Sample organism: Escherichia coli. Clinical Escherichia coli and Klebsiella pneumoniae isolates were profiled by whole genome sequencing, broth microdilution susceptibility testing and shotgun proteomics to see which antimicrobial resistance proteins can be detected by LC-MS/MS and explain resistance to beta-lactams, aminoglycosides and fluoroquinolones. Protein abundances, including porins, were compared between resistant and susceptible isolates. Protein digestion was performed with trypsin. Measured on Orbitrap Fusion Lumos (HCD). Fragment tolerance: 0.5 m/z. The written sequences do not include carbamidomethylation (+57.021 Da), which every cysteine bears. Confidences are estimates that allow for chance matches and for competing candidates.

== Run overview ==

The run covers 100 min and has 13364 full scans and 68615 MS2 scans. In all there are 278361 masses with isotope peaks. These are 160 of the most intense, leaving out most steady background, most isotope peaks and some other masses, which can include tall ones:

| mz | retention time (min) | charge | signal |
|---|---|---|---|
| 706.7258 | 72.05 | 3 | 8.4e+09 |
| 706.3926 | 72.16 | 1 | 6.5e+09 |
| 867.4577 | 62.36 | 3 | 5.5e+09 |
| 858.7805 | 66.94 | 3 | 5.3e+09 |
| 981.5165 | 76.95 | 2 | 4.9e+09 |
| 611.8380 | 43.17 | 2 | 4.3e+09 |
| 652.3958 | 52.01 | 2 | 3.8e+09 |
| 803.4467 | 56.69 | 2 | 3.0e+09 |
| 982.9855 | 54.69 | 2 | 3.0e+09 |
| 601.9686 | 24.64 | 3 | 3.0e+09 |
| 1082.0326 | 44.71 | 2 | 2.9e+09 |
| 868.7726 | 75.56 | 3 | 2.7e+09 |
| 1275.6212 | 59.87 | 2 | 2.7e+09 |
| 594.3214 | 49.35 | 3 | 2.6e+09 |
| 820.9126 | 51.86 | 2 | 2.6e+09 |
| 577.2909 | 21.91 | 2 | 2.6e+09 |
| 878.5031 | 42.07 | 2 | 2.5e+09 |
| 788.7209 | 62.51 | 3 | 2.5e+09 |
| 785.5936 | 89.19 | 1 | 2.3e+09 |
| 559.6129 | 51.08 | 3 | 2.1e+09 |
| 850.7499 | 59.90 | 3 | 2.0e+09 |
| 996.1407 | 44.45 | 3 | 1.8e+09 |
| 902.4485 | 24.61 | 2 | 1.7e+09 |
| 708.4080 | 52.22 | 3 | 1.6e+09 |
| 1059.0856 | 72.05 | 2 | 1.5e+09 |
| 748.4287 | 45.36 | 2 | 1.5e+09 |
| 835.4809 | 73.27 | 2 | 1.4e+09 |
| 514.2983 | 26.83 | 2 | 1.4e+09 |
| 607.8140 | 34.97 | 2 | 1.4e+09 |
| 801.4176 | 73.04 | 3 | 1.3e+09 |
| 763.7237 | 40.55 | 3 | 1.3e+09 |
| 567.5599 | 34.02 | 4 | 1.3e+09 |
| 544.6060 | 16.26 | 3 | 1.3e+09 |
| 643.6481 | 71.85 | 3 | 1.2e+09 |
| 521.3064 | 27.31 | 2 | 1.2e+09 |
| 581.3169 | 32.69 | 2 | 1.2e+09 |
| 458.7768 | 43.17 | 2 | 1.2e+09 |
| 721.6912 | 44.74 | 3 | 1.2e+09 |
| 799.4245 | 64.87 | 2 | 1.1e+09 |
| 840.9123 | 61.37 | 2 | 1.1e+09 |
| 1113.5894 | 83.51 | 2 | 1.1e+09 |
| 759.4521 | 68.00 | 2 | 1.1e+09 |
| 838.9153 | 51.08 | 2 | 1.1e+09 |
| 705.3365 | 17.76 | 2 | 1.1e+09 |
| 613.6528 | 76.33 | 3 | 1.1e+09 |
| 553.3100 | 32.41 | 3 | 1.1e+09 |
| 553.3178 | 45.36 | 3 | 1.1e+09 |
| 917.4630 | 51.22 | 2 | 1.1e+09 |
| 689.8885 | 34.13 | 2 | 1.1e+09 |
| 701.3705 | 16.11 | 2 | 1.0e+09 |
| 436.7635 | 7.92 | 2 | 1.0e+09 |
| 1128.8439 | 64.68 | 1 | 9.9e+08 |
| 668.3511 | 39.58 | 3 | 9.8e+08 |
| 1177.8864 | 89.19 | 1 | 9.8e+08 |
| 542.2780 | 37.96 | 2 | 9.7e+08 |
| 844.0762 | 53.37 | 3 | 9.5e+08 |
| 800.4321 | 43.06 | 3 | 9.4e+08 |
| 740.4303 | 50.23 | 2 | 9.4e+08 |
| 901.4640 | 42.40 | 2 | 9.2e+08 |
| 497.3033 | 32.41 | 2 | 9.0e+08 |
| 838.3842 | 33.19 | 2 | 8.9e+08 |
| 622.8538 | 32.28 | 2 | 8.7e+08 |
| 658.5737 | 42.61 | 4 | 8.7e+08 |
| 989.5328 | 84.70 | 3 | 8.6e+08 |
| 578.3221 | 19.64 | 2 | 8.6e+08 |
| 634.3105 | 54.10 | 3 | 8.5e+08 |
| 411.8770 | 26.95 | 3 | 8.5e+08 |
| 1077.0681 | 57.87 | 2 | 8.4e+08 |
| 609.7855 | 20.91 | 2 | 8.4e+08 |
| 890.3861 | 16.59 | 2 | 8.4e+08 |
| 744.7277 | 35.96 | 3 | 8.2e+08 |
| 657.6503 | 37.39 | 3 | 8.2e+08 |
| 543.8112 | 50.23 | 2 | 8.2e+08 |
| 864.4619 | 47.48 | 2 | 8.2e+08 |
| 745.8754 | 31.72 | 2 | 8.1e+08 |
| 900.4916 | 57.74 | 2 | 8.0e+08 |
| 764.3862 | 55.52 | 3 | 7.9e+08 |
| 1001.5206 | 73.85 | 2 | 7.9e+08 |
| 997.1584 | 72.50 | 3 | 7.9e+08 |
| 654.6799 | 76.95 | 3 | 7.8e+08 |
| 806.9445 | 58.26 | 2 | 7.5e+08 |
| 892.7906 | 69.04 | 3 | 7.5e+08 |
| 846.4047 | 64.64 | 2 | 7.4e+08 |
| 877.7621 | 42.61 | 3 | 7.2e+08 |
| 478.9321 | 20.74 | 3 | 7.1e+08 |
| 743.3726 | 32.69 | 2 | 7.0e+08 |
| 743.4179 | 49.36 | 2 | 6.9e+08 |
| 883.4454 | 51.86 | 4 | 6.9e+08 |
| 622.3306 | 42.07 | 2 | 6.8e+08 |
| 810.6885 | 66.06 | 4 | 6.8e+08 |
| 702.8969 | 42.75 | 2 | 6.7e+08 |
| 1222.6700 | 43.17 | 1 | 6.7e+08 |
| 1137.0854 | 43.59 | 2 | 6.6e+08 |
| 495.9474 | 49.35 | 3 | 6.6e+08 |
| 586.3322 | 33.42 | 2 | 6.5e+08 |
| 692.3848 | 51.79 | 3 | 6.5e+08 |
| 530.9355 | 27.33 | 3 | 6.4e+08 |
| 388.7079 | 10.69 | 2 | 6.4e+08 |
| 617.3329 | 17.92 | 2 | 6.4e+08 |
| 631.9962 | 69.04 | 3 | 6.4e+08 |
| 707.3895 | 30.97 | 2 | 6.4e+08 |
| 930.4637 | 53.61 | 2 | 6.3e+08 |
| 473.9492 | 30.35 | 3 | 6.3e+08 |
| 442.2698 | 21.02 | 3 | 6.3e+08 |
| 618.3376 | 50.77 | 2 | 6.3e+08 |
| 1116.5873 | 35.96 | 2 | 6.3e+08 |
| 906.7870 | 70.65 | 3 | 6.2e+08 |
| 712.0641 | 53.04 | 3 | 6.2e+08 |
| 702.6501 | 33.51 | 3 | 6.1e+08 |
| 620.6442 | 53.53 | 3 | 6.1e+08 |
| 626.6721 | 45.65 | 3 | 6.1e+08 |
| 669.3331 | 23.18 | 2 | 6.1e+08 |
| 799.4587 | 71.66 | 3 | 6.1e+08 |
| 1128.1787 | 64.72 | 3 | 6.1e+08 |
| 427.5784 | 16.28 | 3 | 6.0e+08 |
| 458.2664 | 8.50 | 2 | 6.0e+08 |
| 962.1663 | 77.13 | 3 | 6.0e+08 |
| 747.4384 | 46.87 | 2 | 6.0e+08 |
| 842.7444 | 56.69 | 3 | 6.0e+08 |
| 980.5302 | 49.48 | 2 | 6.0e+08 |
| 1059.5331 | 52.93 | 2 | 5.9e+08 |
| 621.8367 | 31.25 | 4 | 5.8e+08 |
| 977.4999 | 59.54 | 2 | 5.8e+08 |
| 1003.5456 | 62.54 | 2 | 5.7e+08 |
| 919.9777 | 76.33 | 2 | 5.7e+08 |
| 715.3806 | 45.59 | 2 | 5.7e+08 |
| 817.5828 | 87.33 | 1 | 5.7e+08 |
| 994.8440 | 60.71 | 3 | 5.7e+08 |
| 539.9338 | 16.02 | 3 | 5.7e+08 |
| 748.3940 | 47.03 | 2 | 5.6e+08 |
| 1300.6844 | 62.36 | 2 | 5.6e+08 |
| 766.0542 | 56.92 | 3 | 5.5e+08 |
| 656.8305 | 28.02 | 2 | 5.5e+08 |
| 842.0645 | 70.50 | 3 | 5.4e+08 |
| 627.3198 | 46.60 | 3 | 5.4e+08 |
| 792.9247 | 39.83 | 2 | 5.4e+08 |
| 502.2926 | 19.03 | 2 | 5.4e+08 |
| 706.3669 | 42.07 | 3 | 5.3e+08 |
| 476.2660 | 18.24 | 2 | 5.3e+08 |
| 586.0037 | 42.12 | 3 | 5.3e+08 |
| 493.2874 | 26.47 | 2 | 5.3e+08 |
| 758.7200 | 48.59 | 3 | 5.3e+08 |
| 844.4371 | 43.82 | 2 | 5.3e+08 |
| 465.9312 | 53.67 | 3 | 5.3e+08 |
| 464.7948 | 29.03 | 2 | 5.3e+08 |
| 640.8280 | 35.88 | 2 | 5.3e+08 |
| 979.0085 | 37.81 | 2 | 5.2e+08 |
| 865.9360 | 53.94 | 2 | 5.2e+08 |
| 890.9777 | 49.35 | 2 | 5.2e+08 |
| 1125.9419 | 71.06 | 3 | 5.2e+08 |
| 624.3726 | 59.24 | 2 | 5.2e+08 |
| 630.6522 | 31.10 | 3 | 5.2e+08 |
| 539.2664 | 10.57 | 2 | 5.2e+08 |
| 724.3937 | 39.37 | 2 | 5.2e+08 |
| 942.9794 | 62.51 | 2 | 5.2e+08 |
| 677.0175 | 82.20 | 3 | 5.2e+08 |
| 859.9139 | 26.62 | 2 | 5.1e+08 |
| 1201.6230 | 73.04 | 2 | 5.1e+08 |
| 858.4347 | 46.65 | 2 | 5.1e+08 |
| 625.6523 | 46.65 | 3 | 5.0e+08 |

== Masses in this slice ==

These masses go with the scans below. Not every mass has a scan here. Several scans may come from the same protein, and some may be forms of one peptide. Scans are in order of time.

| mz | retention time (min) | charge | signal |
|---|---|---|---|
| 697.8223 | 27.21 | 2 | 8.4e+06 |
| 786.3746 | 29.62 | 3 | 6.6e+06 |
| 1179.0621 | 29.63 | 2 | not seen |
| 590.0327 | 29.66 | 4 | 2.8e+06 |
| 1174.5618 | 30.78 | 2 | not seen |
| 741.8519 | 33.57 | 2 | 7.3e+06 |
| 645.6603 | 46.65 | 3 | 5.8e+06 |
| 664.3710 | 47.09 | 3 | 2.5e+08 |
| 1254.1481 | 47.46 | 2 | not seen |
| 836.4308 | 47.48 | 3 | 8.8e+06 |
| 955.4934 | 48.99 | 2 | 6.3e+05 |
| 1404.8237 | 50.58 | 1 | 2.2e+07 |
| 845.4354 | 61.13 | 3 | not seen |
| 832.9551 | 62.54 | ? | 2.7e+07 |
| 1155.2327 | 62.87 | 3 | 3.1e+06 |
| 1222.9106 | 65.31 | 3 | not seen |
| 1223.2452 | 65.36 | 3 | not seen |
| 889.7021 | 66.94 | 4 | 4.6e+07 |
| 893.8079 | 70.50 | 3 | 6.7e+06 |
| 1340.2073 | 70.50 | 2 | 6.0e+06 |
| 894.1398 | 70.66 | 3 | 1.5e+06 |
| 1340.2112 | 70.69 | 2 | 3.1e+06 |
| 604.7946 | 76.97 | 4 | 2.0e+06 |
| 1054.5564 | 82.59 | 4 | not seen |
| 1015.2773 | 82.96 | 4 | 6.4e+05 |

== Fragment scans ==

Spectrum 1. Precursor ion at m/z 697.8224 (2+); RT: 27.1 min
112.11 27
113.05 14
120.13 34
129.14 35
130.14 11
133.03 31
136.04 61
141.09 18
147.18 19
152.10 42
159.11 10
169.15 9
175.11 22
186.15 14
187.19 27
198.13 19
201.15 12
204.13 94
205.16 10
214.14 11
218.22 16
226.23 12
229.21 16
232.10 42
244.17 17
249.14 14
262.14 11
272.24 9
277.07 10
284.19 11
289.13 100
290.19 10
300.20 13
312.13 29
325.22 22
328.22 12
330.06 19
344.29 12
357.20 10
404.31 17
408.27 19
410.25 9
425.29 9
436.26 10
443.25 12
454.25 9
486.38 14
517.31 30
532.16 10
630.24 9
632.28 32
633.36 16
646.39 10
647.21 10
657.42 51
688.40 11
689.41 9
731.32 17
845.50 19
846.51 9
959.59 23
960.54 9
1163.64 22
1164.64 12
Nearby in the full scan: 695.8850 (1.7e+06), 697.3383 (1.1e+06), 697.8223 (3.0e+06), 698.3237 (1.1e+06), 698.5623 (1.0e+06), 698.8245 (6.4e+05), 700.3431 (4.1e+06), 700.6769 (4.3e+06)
First choice: CAGFNNVDLDAAK
Confidence: very high
Lower-ranked matches: none
From: D-lactate dehydrogenase (ldhA, P52643)
Labelled peaks:
mz,ion
147.18,y(1)
218.22,y(2)
404.31,y(4)
517.31,y(5)
632.28,y(6)
731.32,y(7)
845.50,y(8)
959.59,y(9)
1163.64,y(11)
232.10,b(2)
436.26,b(4)
129.14,y(1)-H2O
201.15,y(2)-NH3
272.24,y(3)-NH3
214.14,b(2)-H2O
532.16,b(5)-H2O
647.21,b(6)-NH3
133.03,a(1)
204.13,a(2)
408.27,a(4)
289.13,b(3) or y(3)
120.13,imm(F)
633.36,y(6) isotope
846.51,y(8) isotope
960.54,y(9) isotope
1164.64,y(11) isotope

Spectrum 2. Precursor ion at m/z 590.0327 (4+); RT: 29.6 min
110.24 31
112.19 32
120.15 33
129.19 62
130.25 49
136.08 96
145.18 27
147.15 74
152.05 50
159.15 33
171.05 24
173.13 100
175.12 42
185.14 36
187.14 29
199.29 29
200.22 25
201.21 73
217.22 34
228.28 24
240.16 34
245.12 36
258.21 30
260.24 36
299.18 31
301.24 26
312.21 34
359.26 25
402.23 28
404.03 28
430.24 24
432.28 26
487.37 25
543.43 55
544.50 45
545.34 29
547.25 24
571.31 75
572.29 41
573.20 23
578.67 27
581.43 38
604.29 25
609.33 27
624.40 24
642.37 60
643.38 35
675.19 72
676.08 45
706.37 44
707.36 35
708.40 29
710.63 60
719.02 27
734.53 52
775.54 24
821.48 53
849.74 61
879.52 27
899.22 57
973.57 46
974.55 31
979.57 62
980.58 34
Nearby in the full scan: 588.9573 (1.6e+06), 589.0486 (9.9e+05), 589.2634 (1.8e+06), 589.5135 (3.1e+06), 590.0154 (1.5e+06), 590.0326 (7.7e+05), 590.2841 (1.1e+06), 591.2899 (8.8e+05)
First choice: SGTAMLVDDYGHHPTEVDATIK
Confidence: very high
Lower-ranked matches: none
From: UDP-N-acetylmuramate--L-alanine ligase (murC, P65471)
Labelled peaks:
mz,ion
147.15,y(1)
260.24,y(2)
432.28,y(4)
547.25,y(5)
973.57,y(9)
487.37,y(9)++
734.53,y(13)++
849.74,y(15)++
899.22,y(16)++
145.18,b(2)
604.29,b(17)+++
129.19,y(1)-H2O
624.40,b(12)++ or y(11)++
775.54,y(7) or b(8)
110.24,imm(H)
136.08,imm(Y)
974.55,y(9) isotope

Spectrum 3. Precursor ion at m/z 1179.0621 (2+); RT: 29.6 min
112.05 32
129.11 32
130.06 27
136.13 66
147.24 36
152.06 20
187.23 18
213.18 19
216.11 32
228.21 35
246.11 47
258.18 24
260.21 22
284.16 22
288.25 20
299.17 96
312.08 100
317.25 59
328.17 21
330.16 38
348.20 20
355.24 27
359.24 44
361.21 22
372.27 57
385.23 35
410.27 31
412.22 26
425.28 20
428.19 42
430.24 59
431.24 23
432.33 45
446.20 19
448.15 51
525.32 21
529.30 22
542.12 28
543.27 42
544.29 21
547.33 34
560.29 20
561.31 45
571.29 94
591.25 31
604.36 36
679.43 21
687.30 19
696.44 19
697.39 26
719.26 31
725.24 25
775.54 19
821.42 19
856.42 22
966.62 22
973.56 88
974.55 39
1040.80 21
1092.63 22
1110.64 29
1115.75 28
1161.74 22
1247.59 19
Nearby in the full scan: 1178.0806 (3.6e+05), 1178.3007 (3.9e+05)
Same neutral mass as scan 2, at another charge and at about the same time. Shared peaks include scan 2's y(1), y(2), y(4), y(5) and y(9).
First choice: SGTAMLVDDYGHHPTEVDATIK
Confidence: very high
Lower-ranked matches: none
From: UDP-N-acetylmuramate--L-alanine ligase (murC, P65471)
Labelled peaks:
mz,ion
147.24,y(1)
260.21,y(2)
361.21,y(3)
432.33,y(4)
547.33,y(5)
973.56,y(9)
1110.64,y(10)
246.11,b(3)
317.25,b(4)
448.15,b(5)
561.31,b(6)
856.42,b(16)++
129.11,y(1)-H2O
529.30,y(5)-H2O
1092.63,y(10)-H2O
228.21,b(3)-H2O
299.17,b(4)-H2O
430.24,b(5)-H2O
543.27,b(6)-H2O
775.54,y(7) or b(8)
1247.59,b(12) or y(11)
136.13,imm(Y)
431.24,b(5)-H2O isotope
974.55,y(9) isotope

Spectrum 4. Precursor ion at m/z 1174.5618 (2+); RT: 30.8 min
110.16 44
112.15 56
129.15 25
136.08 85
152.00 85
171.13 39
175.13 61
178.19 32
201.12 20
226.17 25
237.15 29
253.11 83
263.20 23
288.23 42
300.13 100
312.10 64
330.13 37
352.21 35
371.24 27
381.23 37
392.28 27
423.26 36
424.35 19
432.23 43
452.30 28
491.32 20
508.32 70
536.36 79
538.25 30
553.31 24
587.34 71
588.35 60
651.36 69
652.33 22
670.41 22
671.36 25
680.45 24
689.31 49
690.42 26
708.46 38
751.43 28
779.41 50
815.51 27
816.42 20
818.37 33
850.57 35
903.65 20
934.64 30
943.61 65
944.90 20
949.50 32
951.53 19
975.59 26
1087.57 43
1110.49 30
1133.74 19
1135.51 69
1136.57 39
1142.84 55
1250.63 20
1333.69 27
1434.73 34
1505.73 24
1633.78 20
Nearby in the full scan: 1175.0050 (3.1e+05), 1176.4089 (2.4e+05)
First choice: unidentified

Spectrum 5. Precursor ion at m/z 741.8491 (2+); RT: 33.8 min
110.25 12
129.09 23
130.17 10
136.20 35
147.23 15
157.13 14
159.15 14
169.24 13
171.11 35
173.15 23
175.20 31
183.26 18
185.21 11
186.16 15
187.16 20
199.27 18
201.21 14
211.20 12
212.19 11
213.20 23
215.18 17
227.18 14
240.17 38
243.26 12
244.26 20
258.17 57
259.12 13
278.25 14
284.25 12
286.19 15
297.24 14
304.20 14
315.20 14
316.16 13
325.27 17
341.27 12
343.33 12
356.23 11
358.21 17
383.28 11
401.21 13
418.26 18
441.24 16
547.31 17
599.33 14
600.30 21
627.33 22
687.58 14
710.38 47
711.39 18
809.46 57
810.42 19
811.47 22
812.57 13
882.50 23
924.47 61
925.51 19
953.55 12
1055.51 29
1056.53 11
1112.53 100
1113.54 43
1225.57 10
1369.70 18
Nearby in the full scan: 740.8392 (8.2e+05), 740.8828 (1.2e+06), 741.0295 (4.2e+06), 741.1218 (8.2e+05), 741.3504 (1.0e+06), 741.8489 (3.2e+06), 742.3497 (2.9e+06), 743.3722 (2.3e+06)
First choice: IGSLGMDVYENER
Confidence: very high
Lower-ranked matches: none
From: D-lactate dehydrogenase (ldhA, P52643)
Labelled peaks:
mz,ion
175.20,y(1)
304.20,y(2)
418.26,y(3)
547.31,y(4)
710.38,y(5)
809.46,y(6)
924.47,y(7)
1055.51,y(8)
1112.53,y(9)
1225.57,y(10)
1369.70,y(12)
171.11,b(2)
258.17,b(3)
157.13,y(1)-H2O
286.19,y(2)-H2O
401.21,y(3)-NH3
240.17,b(3)-H2O
343.33,a(4)
136.20,imm(Y)
711.39,y(5) isotope
810.42,y(6) isotope
925.51,y(7) isotope
1056.53,y(8) isotope
1113.54,y(9) isotope

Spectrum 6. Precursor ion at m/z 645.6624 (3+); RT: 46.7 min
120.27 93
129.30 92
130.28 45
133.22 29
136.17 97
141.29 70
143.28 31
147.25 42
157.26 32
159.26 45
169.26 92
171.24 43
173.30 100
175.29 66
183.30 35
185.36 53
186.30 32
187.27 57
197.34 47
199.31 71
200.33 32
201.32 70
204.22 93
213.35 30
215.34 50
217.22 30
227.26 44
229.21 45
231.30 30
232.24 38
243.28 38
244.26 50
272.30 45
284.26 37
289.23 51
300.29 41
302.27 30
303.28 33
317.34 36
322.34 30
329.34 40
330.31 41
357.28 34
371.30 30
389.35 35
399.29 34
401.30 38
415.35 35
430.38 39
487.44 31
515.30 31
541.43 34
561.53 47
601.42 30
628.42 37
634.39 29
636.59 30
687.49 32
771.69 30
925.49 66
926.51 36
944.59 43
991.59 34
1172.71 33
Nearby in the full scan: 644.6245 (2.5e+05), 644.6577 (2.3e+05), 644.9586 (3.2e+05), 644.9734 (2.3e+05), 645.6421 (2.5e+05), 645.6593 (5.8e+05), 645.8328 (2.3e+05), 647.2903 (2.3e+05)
Compared with scan 1, the neutral mass is about 540.34 Da heavier. The peaks in common include scan 1's b(2) and y(1). Moved by the same mass: scan 1's y(4) to 944.59 (y(9) here), y(6) to 1172.71 (y(11) here).
First choice: CAGFNNVDLDAAKELGLK
Confidence: very high
Lower-ranked matches: none
From: D-lactate dehydrogenase (ldhA, P52643)
Labelled peaks:
mz,ion
147.25,y(1)
317.34,y(3)
430.38,y(4)
687.49,y(6)
944.59,y(9)
1172.71,y(11)
636.59,y(12)++
232.24,b(2)
289.23,b(3)
133.22,a(1)
204.22,a(2)
120.27,imm(F)

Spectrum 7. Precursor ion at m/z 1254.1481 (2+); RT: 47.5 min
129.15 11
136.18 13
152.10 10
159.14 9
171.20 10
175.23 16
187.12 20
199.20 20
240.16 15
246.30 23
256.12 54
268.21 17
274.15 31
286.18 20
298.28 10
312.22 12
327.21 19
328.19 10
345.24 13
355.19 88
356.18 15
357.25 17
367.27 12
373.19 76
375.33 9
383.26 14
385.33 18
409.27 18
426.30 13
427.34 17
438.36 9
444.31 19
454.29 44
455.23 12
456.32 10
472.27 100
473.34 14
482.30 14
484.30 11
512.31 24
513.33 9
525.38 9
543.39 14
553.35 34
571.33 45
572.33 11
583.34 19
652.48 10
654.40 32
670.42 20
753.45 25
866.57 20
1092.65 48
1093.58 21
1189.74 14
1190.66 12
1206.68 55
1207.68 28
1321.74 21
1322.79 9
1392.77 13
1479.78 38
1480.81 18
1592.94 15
First choice: DASVVVVSSAISADNPEIVAAHEAR
Confidence: high
Lower-ranked matches: none
From: UDP-N-acetylmuramate--L-alanine ligase (murC, P65471)
Labelled peaks:
mz,ion
175.23,y(1)
246.30,y(2)
375.33,y(3)
512.31,y(4)
583.34,y(5)
654.40,y(6)
753.45,y(7)
866.57,y(8)
1092.65,y(10)
1206.68,y(11)
1321.74,y(12)
1392.77,y(13)
1479.78,y(14)
1592.94,y(15)
187.12,b(2)
274.15,b(3)
373.19,b(4)
472.27,b(5)
571.33,b(6)
670.42,b(7)
357.25,y(3)-H2O
1189.74,y(11)-NH3
256.12,b(3)-H2O
355.19,b(4)-H2O
454.29,b(5)-H2O
553.35,b(6)-H2O
159.14,a(2)
345.24,a(4)
444.31,a(5)
543.39,a(6)
652.48,b(7)-H2O or y(12)-H2O++
356.18,b(4)-H2O isotope
455.23,b(5)-H2O isotope
473.34,b(5) isotope
513.33,y(4) isotope
572.33,b(6) isotope
1093.58,y(10) isotope
1190.66,y(11)-NH3 isotope
1207.68,y(11) isotope
1322.79,y(12) isotope
1480.81,y(14) isotope

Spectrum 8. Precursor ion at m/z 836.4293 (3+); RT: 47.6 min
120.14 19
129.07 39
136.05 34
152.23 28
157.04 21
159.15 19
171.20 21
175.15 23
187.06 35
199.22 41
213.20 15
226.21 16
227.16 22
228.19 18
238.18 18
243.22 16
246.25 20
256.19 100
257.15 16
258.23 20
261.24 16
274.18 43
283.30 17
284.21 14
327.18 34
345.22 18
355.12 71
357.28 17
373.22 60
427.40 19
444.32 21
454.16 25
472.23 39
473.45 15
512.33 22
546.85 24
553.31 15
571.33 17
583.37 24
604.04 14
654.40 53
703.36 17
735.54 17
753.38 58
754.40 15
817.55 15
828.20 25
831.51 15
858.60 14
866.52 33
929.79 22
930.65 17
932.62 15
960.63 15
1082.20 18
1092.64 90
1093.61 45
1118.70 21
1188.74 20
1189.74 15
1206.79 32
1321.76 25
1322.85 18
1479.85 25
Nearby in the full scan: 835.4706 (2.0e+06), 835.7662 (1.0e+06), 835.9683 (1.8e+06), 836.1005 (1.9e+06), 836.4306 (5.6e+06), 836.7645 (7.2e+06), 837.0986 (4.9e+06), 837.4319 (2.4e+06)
Same neutral mass as scan 7, in a different charge state and at about the same time. The peaks in common include that scan's y(5), y(6), y(7), y(8), y(10), y(11), y(12) and y(14).
First choice: DASVVVVSSAISADNPEIVAAHEAR
Confidence: very high
Lower-ranked matches: none
From: UDP-N-acetylmuramate--L-alanine ligase (murC, P65471)
Labelled peaks:
mz,ion
175.15,y(1)
246.25,y(2)
512.33,y(4)
583.37,y(5)
654.40,y(6)
753.38,y(7)
866.52,y(8)
1092.64,y(10)
546.85,y(10)++
1206.79,y(11)
604.04,y(11)++
1321.76,y(12)
1479.85,y(14)
187.06,b(2)
274.18,b(3)
373.22,b(4)
472.23,b(5)
571.33,b(6)
357.28,y(3)-H2O
735.54,y(7)-H2O
256.19,b(3)-H2O
355.12,b(4)-H2O
553.31,b(6)-H2O
159.15,a(2)
345.22,a(4)
444.32,a(5)
754.40,y(7) isotope
1093.61,y(10) isotope
1322.85,y(12) isotope

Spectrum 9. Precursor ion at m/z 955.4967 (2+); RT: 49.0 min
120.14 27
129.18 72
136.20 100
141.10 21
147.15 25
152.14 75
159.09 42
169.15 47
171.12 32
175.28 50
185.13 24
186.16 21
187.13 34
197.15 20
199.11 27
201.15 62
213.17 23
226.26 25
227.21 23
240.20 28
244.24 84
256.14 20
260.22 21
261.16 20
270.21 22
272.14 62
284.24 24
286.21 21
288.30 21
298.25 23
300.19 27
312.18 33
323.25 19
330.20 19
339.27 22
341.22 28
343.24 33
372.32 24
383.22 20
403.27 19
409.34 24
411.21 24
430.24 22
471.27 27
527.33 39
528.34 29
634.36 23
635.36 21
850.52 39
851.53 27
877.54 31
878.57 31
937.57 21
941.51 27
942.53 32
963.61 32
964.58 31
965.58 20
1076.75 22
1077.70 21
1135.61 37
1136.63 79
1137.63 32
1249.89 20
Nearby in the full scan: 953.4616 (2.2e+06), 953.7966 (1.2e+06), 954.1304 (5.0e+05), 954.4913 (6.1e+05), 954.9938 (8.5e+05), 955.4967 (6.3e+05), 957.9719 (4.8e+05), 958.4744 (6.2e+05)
First choice: AGWPDKNLVMLFQPHR at M+1
Confidence: very low
Lower-ranked matches: DQLLGVIDPEQAENQIK (very low)
The evidence is split between these peptides.
From: UDP-N-acetylmuramate--L-alanine ligase (murC, P65471), if the peptide is right
Labelled peaks (best match):
mz,ion
175.28,y(1)
312.18,y(2)
409.34,y(3)
129.18,b(2)
527.33,b(5)
963.61,b(9)-H2O
120.14,imm(F)
159.09,imm(W)

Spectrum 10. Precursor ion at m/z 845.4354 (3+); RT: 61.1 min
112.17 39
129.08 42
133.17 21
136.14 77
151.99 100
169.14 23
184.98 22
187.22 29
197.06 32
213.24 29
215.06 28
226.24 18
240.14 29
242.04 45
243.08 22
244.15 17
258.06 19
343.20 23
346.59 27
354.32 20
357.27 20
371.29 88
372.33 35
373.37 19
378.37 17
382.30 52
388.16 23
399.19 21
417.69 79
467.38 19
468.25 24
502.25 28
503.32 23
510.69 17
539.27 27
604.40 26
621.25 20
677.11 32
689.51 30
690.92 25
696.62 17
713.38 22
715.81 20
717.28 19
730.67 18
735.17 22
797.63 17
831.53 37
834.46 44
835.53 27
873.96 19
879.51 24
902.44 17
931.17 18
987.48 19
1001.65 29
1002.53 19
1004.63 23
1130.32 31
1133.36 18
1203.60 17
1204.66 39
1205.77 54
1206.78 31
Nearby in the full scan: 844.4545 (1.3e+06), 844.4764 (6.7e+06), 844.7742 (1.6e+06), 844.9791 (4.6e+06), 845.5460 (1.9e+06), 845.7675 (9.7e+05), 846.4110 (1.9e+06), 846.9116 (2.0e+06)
First choice: HNALNAAAAVAVATEEGIDDEAILR
Confidence: moderate
Lower-ranked matches: none
From: UDP-N-acetylmuramate--L-alanine ligase (murC, P65471), if the peptide is right
Labelled peaks:
mz,ion
831.53,y(7)
1001.65,y(9)
621.25,b(6)
382.30,b(8)++
834.46,b(9)
417.69,b(9)++
467.38,b(10)++
1004.63,b(11)
604.40,b(6)-NH3
987.48,b(11)-NH3
835.53,b(9) isotope
1002.53,y(9) isotope

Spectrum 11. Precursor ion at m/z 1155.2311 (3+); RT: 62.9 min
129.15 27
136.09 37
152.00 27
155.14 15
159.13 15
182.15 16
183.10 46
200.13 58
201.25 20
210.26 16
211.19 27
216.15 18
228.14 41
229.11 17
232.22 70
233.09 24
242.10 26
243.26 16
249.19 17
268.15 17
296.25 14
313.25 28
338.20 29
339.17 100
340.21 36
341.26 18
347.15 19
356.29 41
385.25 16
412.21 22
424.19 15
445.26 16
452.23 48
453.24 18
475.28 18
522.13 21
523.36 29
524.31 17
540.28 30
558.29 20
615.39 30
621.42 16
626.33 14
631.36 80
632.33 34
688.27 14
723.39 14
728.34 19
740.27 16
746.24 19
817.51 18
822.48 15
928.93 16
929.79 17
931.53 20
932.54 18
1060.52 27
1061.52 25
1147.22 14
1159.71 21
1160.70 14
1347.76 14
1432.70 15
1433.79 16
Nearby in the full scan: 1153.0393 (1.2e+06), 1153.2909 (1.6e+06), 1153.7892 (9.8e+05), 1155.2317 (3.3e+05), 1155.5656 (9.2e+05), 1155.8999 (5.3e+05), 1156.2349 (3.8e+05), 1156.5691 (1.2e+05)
First choice: QVQLAVTNNDENSTYLIQSWVENADGVKDGR
Confidence: high
Lower-ranked matches: none
From: Molecular chaperone FimC (fimC, A0A9Q6ZQD1)
Labelled peaks:
mz,ion
232.22,y(2)
347.15,y(3)
475.28,y(4)
631.36,y(6)
746.24,y(7)
817.51,y(8)
931.53,y(9)
1060.52,y(10)
1159.71,y(11)
1432.70,y(13)
228.14,b(2)
356.29,b(3)
540.28,b(5)
740.27,b(7)
728.34,y(7)-H2O
211.19,b(2)-NH3
338.20,b(3)-H2O
339.17,b(3)-NH3
452.23,b(4)-NH3
523.36,b(5)-NH3
621.42,b(6)-H2O
723.39,b(7)-NH3
200.13,a(2)
136.09,imm(Y)
159.13,imm(W)
453.24,b(4)-NH3 isotope
632.33,y(6) isotope
1160.70,y(11) isotope
1433.79,y(13) isotope

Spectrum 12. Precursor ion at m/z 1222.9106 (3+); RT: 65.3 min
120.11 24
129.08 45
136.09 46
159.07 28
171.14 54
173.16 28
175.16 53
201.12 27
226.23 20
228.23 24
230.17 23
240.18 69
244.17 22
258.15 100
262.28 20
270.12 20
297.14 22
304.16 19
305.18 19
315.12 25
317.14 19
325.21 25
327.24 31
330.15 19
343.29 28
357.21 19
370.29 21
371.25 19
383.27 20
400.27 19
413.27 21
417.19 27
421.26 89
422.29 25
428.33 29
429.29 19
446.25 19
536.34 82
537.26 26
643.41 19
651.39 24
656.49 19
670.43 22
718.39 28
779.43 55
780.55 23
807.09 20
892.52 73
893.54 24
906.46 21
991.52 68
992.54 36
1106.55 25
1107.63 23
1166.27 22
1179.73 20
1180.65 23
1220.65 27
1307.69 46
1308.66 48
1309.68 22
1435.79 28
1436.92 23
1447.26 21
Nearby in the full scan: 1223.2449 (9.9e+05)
First choice: IGSLGMDVYENERDLFFEDKSNDVIQDDVFR at M+1
Confidence: high
Lower-ranked matches: none
From: D-lactate dehydrogenase (ldhA, P52643)
Labelled peaks:
mz,ion
175.16,y(1)
421.26,y(3)
536.34,y(4)
651.39,y(5)
779.43,y(6)
892.52,y(7)
991.52,y(8)
1106.55,y(9)
1220.65,y(10)
1307.69,y(11)
1435.79,y(12)
718.39,y(12)++
1447.26,y(23)++
1166.27,y(29)+++
171.14,b(2)
258.15,b(3)
428.33,b(5)
1308.66,b(12)
304.16,y(2)-H2O
240.18,b(3)-H2O
230.17,a(3)
343.29,a(4)
400.27,a(5)
1179.73,y(19)++ or b(11)
120.11,imm(F)
136.09,imm(Y)
422.29,y(3) isotope
537.26,y(4) isotope
780.55,y(6) isotope
893.54,y(7) isotope
992.54,y(8) isotope
1309.68,b(12) isotope
1436.92,y(12) isotope

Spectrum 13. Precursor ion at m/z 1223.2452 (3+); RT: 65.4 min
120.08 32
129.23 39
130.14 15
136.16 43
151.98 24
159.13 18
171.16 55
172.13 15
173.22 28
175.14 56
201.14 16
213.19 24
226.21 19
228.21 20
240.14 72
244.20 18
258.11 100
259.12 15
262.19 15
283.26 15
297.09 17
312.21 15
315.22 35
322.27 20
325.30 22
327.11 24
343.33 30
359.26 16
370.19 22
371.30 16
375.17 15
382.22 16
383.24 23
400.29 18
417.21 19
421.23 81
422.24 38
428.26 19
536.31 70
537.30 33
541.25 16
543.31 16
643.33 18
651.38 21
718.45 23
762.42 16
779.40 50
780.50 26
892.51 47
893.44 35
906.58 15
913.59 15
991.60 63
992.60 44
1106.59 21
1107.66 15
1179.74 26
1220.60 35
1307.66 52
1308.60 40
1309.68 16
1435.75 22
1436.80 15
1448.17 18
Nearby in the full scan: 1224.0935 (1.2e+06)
First choice: IGSLGMDVYENERDLFFEDKSNDVIQDDVFR at M+2
Confidence: high
Lower-ranked matches: none
From: D-lactate dehydrogenase (ldhA, P52643)
Labelled peaks:
mz,ion
175.14,y(1)
322.27,y(2)
421.23,y(3)
536.31,y(4)
651.38,y(5)
779.40,y(6)
892.51,y(7)
991.60,y(8)
1106.59,y(9)
1220.60,y(10)
1307.66,y(11)
1435.75,y(12)
718.45,y(12)++
1179.74,y(19)++
171.16,b(2)
258.11,b(3)
428.26,b(5)
762.42,y(6)-NH3
240.14,b(3)-H2O
541.25,b(6)-H2O
400.29,a(5)
120.08,imm(F)
136.16,imm(Y)
537.30,y(4) isotope
780.50,y(6) isotope
992.60,y(8) isotope
1107.66,y(9) isotope
1436.80,y(12) isotope

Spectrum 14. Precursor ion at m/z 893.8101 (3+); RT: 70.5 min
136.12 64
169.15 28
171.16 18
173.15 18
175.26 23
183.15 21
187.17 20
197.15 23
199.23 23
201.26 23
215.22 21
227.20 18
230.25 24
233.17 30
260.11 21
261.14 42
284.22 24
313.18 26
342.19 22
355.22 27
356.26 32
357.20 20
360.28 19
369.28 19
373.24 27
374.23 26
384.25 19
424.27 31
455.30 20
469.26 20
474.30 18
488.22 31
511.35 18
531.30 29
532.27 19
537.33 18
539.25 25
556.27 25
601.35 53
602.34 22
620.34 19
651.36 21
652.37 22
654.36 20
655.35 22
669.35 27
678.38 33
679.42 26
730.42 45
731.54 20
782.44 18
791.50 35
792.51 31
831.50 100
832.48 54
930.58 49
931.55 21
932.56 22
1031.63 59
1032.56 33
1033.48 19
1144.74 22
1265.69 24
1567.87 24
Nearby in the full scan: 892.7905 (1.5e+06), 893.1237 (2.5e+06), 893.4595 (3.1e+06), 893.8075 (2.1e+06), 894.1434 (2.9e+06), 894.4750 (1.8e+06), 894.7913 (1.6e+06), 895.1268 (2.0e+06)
First choice: SANSLTLINPTPYYLTVTELNAGAR
Confidence: high
Lower-ranked matches: none
From: Molecular chaperone FimC (fimC, A0A9Q6ZQD1)
Labelled peaks:
mz,ion
175.26,y(1)
374.23,y(4)
488.22,y(5)
601.35,y(6)
730.42,y(7)
831.50,y(8)
930.58,y(9)
1031.63,y(10)
1144.74,y(11)
654.36,y(12)++
1567.87,y(14)
360.28,b(4)
356.26,y(4)-H2O
342.19,b(4)-H2O
455.30,b(5)-H2O
556.27,b(6)-H2O
669.35,b(7)-H2O
782.44,b(8)-H2O
136.12,imm(Y)
602.34,y(6) isotope
731.54,y(7) isotope
832.48,y(8) isotope
931.55,y(9) isotope
1032.56,y(10) isotope

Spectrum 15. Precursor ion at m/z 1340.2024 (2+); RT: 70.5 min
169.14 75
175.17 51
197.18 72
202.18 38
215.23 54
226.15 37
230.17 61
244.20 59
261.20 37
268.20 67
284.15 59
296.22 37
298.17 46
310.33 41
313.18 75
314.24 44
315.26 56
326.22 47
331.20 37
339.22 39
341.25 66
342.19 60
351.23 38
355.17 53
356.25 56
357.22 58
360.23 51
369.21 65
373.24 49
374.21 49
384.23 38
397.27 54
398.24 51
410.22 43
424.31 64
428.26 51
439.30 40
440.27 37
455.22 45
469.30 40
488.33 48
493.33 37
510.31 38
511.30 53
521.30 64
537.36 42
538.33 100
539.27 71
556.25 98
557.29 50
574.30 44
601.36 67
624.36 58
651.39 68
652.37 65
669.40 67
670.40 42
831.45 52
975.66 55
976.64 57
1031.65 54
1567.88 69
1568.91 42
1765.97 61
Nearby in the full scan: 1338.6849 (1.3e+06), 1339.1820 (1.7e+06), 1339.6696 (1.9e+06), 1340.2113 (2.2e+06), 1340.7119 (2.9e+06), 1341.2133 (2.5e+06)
Same neutral mass as scan 14, in a different charge state and at about the same time. Shared peaks include that scan's b(4), y(1), y(5), y(6), y(8), y(10) and y(14).
First choice: SANSLTLINPTPYYLTVTELNAGAR
Confidence: high
Lower-ranked matches: none
From: Molecular chaperone FimC (fimC, A0A9Q6ZQD1)
Labelled peaks:
mz,ion
175.17,y(1)
488.33,y(5)
601.36,y(6)
831.45,y(8)
1031.65,y(10)
1567.88,y(14)
1765.97,y(16)
360.23,b(4)
574.30,b(6)
356.25,y(4)-H2O
455.22,b(5)-H2O
556.25,b(6)-H2O
669.40,b(7)-H2O
1568.91,y(14) isotope

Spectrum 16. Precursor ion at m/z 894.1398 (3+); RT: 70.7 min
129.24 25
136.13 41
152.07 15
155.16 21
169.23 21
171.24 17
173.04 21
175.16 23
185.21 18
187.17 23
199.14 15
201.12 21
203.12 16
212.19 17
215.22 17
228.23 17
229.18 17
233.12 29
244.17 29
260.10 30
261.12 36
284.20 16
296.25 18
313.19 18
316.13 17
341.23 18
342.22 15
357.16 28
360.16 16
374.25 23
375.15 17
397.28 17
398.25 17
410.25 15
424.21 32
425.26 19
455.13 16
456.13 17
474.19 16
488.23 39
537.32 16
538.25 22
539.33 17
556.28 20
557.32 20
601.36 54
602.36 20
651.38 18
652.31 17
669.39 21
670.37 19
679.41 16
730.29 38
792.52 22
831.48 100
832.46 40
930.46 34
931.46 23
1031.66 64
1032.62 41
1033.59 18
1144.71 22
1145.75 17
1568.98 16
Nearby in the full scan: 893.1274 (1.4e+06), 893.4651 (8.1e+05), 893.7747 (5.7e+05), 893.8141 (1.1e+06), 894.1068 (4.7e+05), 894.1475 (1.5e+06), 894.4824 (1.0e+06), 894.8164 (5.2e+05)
First choice: SANSLTLINPTPYYLTVTELNAGAR at M+1
Confidence: high
Lower-ranked matches: none
From: Molecular chaperone FimC (fimC, A0A9Q6ZQD1)
Labelled peaks:
mz,ion
175.16,y(1)
374.25,y(4)
488.23,y(5)
601.36,y(6)
730.29,y(7)
831.48,y(8)
930.46,y(9)
1031.66,y(10)
1144.71,y(11)
360.16,b(4)
229.18,y(2)-NH3
556.28,b(6)-H2O
669.39,b(7)-H2O
136.13,imm(Y)
602.36,y(6) isotope
832.46,y(8) isotope
931.46,y(9) isotope
1032.62,y(10) isotope
1145.75,y(11) isotope

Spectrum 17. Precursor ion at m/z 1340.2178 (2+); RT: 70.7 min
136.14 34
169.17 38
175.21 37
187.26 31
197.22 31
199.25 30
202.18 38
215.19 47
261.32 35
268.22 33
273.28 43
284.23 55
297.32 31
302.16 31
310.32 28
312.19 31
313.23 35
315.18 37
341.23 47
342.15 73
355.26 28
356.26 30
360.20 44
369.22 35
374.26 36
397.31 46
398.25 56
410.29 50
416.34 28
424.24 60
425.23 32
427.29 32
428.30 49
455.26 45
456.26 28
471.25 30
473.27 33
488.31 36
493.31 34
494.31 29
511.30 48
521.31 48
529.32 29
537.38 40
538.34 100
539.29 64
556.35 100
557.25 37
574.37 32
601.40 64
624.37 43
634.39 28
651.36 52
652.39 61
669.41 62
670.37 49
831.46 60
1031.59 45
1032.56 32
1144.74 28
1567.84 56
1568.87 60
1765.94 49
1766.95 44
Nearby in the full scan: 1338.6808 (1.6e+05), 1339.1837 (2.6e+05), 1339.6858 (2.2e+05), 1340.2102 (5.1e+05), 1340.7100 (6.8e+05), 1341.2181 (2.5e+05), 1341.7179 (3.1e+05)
Same neutral mass as scan 14, in a different charge state and at about the same time. Recurring here: that scan's y(1), y(4), y(5), y(6), y(8), y(10), y(11) and y(14).
First choice: SANSLTLINPTPYYLTVTELNAGAR
Confidence: high
Lower-ranked matches: none
From: Molecular chaperone FimC (fimC, A0A9Q6ZQD1)
Labelled peaks:
mz,ion
175.21,y(1)
374.26,y(4)
488.31,y(5)
601.40,y(6)
831.46,y(8)
1031.59,y(10)
1144.74,y(11)
1567.84,y(14)
1765.94,y(16)
273.28,b(3)
360.20,b(4)
473.27,b(5)
574.37,b(6)
356.26,y(4)-H2O
471.25,y(5)-NH3
342.15,b(4)-H2O
455.26,b(5)-H2O
556.35,b(6)-H2O
669.41,b(7)-H2O
136.14,imm(Y)
557.25,b(6)-H2O isotope
1032.56,y(10) isotope
1568.87,y(14) isotope
1766.95,y(16) isotope

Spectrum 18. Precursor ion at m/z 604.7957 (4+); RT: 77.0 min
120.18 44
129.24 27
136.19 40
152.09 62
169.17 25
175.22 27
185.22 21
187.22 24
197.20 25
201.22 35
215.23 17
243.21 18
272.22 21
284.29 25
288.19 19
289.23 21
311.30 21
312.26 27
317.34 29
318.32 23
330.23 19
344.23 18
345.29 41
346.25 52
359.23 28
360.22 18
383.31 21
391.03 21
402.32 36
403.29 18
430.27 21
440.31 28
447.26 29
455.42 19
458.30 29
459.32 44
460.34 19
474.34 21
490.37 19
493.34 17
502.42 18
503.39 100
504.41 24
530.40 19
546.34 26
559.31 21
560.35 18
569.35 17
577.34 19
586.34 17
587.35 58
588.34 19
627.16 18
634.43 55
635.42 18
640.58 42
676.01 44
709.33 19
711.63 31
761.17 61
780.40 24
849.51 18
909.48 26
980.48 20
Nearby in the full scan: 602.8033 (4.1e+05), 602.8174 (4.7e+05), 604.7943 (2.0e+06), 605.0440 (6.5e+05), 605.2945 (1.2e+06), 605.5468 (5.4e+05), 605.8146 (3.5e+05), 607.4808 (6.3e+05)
First choice: VPAYDPEAVAEHAIGMMMTLNR
Confidence: high
Lower-ranked matches: none
From: D-lactate dehydrogenase (ldhA, P52643)
Labelled peaks:
mz,ion
175.22,y(1)
289.23,y(2)
402.32,y(3)
503.39,y(4)
634.43,y(5)
383.31,y(6)++
569.35,y(10)++
197.20,b(2)
546.34,b(5)
640.58,b(12)++
676.01,b(13)++
761.17,b(15)++
272.22,y(2)-NH3
169.17,a(2)
136.19,imm(Y)
504.41,y(4) isotope
635.42,y(5) isotope

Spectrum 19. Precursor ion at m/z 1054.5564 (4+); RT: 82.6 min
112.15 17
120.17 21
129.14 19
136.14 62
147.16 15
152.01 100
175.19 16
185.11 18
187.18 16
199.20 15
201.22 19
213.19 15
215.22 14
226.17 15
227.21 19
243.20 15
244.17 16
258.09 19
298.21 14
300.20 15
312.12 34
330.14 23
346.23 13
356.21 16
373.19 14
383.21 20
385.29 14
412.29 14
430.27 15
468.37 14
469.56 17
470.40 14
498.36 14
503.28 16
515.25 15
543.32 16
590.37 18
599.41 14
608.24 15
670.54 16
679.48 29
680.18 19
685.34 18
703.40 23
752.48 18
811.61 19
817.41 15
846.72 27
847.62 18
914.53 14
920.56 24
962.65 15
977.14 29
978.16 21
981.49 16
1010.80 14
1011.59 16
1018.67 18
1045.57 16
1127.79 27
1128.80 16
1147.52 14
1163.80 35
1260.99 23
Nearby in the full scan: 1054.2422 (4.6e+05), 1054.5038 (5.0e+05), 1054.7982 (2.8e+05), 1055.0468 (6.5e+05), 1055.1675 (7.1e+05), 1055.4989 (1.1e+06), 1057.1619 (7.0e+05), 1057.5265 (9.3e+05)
First choice: RLSACHNVLFTGHQAFLTAEALTSISQTTLQNLSNLEK at M+1
Confidence: high
Lower-ranked matches: none
From: D-lactate dehydrogenase (ldhA, P52643)
Labelled peaks:
mz,ion
147.16,y(1)
503.28,y(4)
590.37,y(5)
703.40,y(6)
817.41,y(7)
1045.57,y(19)++
811.61,b(14)++
977.14,b(17)++
1127.79,b(20)++
685.34,y(6)-H2O
129.14,a(1) or y(1)-H2O
920.56,b(16)++ or b(8)-H2O
120.17,imm(F)

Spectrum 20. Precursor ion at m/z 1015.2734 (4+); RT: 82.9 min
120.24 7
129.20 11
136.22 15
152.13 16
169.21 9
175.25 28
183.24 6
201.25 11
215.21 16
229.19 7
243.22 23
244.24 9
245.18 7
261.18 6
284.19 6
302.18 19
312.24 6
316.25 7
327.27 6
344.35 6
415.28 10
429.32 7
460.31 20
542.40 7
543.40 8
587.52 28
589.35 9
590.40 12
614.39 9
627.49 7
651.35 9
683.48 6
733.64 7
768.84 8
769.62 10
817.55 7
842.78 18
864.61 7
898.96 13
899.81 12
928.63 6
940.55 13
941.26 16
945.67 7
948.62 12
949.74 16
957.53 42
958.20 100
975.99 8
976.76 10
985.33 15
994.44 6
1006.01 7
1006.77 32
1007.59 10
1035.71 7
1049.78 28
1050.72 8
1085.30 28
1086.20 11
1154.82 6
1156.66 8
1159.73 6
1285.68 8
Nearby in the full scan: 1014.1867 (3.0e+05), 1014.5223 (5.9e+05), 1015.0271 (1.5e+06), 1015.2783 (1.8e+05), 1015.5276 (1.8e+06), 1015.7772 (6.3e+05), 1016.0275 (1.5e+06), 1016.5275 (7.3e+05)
First choice: LSACHNVLFTGHQAFLTAEALTSISQTTLQNLSNLEK
Confidence: high
Lower-ranked matches: none
From: D-lactate dehydrogenase (ldhA, P52643)
Labelled peaks:
mz,ion
590.40,y(5)
817.55,y(7)
1159.73,y(10)
201.25,b(2)
683.48,b(6)
733.64,b(13)++
768.84,b(14)++
842.78,b(15)++
898.96,b(16)++
949.74,b(17)++
985.33,b(18)++
1049.78,b(19)++
1085.30,b(20)++
129.20,y(1)-H2O
183.24,b(2)-H2O
975.99,b(18)-H2O++
120.24,imm(F)

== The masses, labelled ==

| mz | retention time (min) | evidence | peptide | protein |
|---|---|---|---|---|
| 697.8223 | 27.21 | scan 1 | CAGFNNVDLDAAK | ldhA |
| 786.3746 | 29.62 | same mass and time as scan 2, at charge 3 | SGTAMLVDDYGHHPTEVDATIK | murC |
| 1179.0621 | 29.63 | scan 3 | SGTAMLVDDYGHHPTEVDATIK | murC |
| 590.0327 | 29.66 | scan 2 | SGTAMLVDDYGHHPTEVDATIK | murC |
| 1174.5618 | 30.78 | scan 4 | not assigned | - |
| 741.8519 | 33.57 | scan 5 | IGSLGMDVYENER | ldhA |
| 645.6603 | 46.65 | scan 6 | CAGFNNVDLDAAKELGLK | ldhA |
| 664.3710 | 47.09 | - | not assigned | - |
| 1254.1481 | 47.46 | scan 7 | DASVVVVSSAISADNPEIVAAHEAR | murC |
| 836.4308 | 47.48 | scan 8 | DASVVVVSSAISADNPEIVAAHEAR | murC |
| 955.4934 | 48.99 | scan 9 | AGWPDKNLVMLFQPHR at M+1 (only a guess) | murC, if the peptide is right |
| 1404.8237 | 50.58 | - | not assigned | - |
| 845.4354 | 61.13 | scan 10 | HNALNAAAAVAVATEEGIDDEAILR (uncertain) | murC, if the peptide is right |
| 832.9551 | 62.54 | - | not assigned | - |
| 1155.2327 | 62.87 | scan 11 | QVQLAVTNNDENSTYLIQSWVENADGVKDGR | fimC |
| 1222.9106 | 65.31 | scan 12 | IGSLGMDVYENERDLFFEDKSNDVIQDDVFR at M+1 | ldhA |
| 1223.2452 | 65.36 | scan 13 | IGSLGMDVYENERDLFFEDKSNDVIQDDVFR at M+2 | ldhA |
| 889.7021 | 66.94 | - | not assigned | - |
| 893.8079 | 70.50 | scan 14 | SANSLTLINPTPYYLTVTELNAGAR | fimC |
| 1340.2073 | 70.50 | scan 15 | SANSLTLINPTPYYLTVTELNAGAR | fimC |
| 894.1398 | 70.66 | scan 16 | SANSLTLINPTPYYLTVTELNAGAR at M+1 | fimC |
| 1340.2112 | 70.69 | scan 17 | SANSLTLINPTPYYLTVTELNAGAR | fimC |
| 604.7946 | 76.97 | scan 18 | VPAYDPEAVAEHAIGMMMTLNR | ldhA |
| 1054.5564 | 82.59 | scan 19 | RLSACHNVLFTGHQAFLTAEALTSISQTTLQNLSNLEK at M+1 | ldhA |
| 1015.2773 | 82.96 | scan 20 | LSACHNVLFTGHQAFLTAEALTSISQTTLQNLSNLEK | ldhA |

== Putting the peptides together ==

- Scans 1, 5, 6, 12, 13, 18, 19 and 20: 7 peptides of D-lactate dehydrogenase (ldhA, P52643). These scans cover residues 76-93, 97-118 and 252-320 of its 329 residues.
- Scans 2, 3, 7 and 8: 2 peptides of UDP-N-acetylmuramate--L-alanine ligase (murC, P65471). These scans cover residues 78-102 and 343-364 of its 491 residues. Scans 9 and 10 may belong here too.
- Scans 11, 14, 15, 16 and 17: 2 peptides of Molecular chaperone FimC (fimC, A0A9Q6ZQD1). These scans cover residues 53-83 and 172-196 of its 241 residues.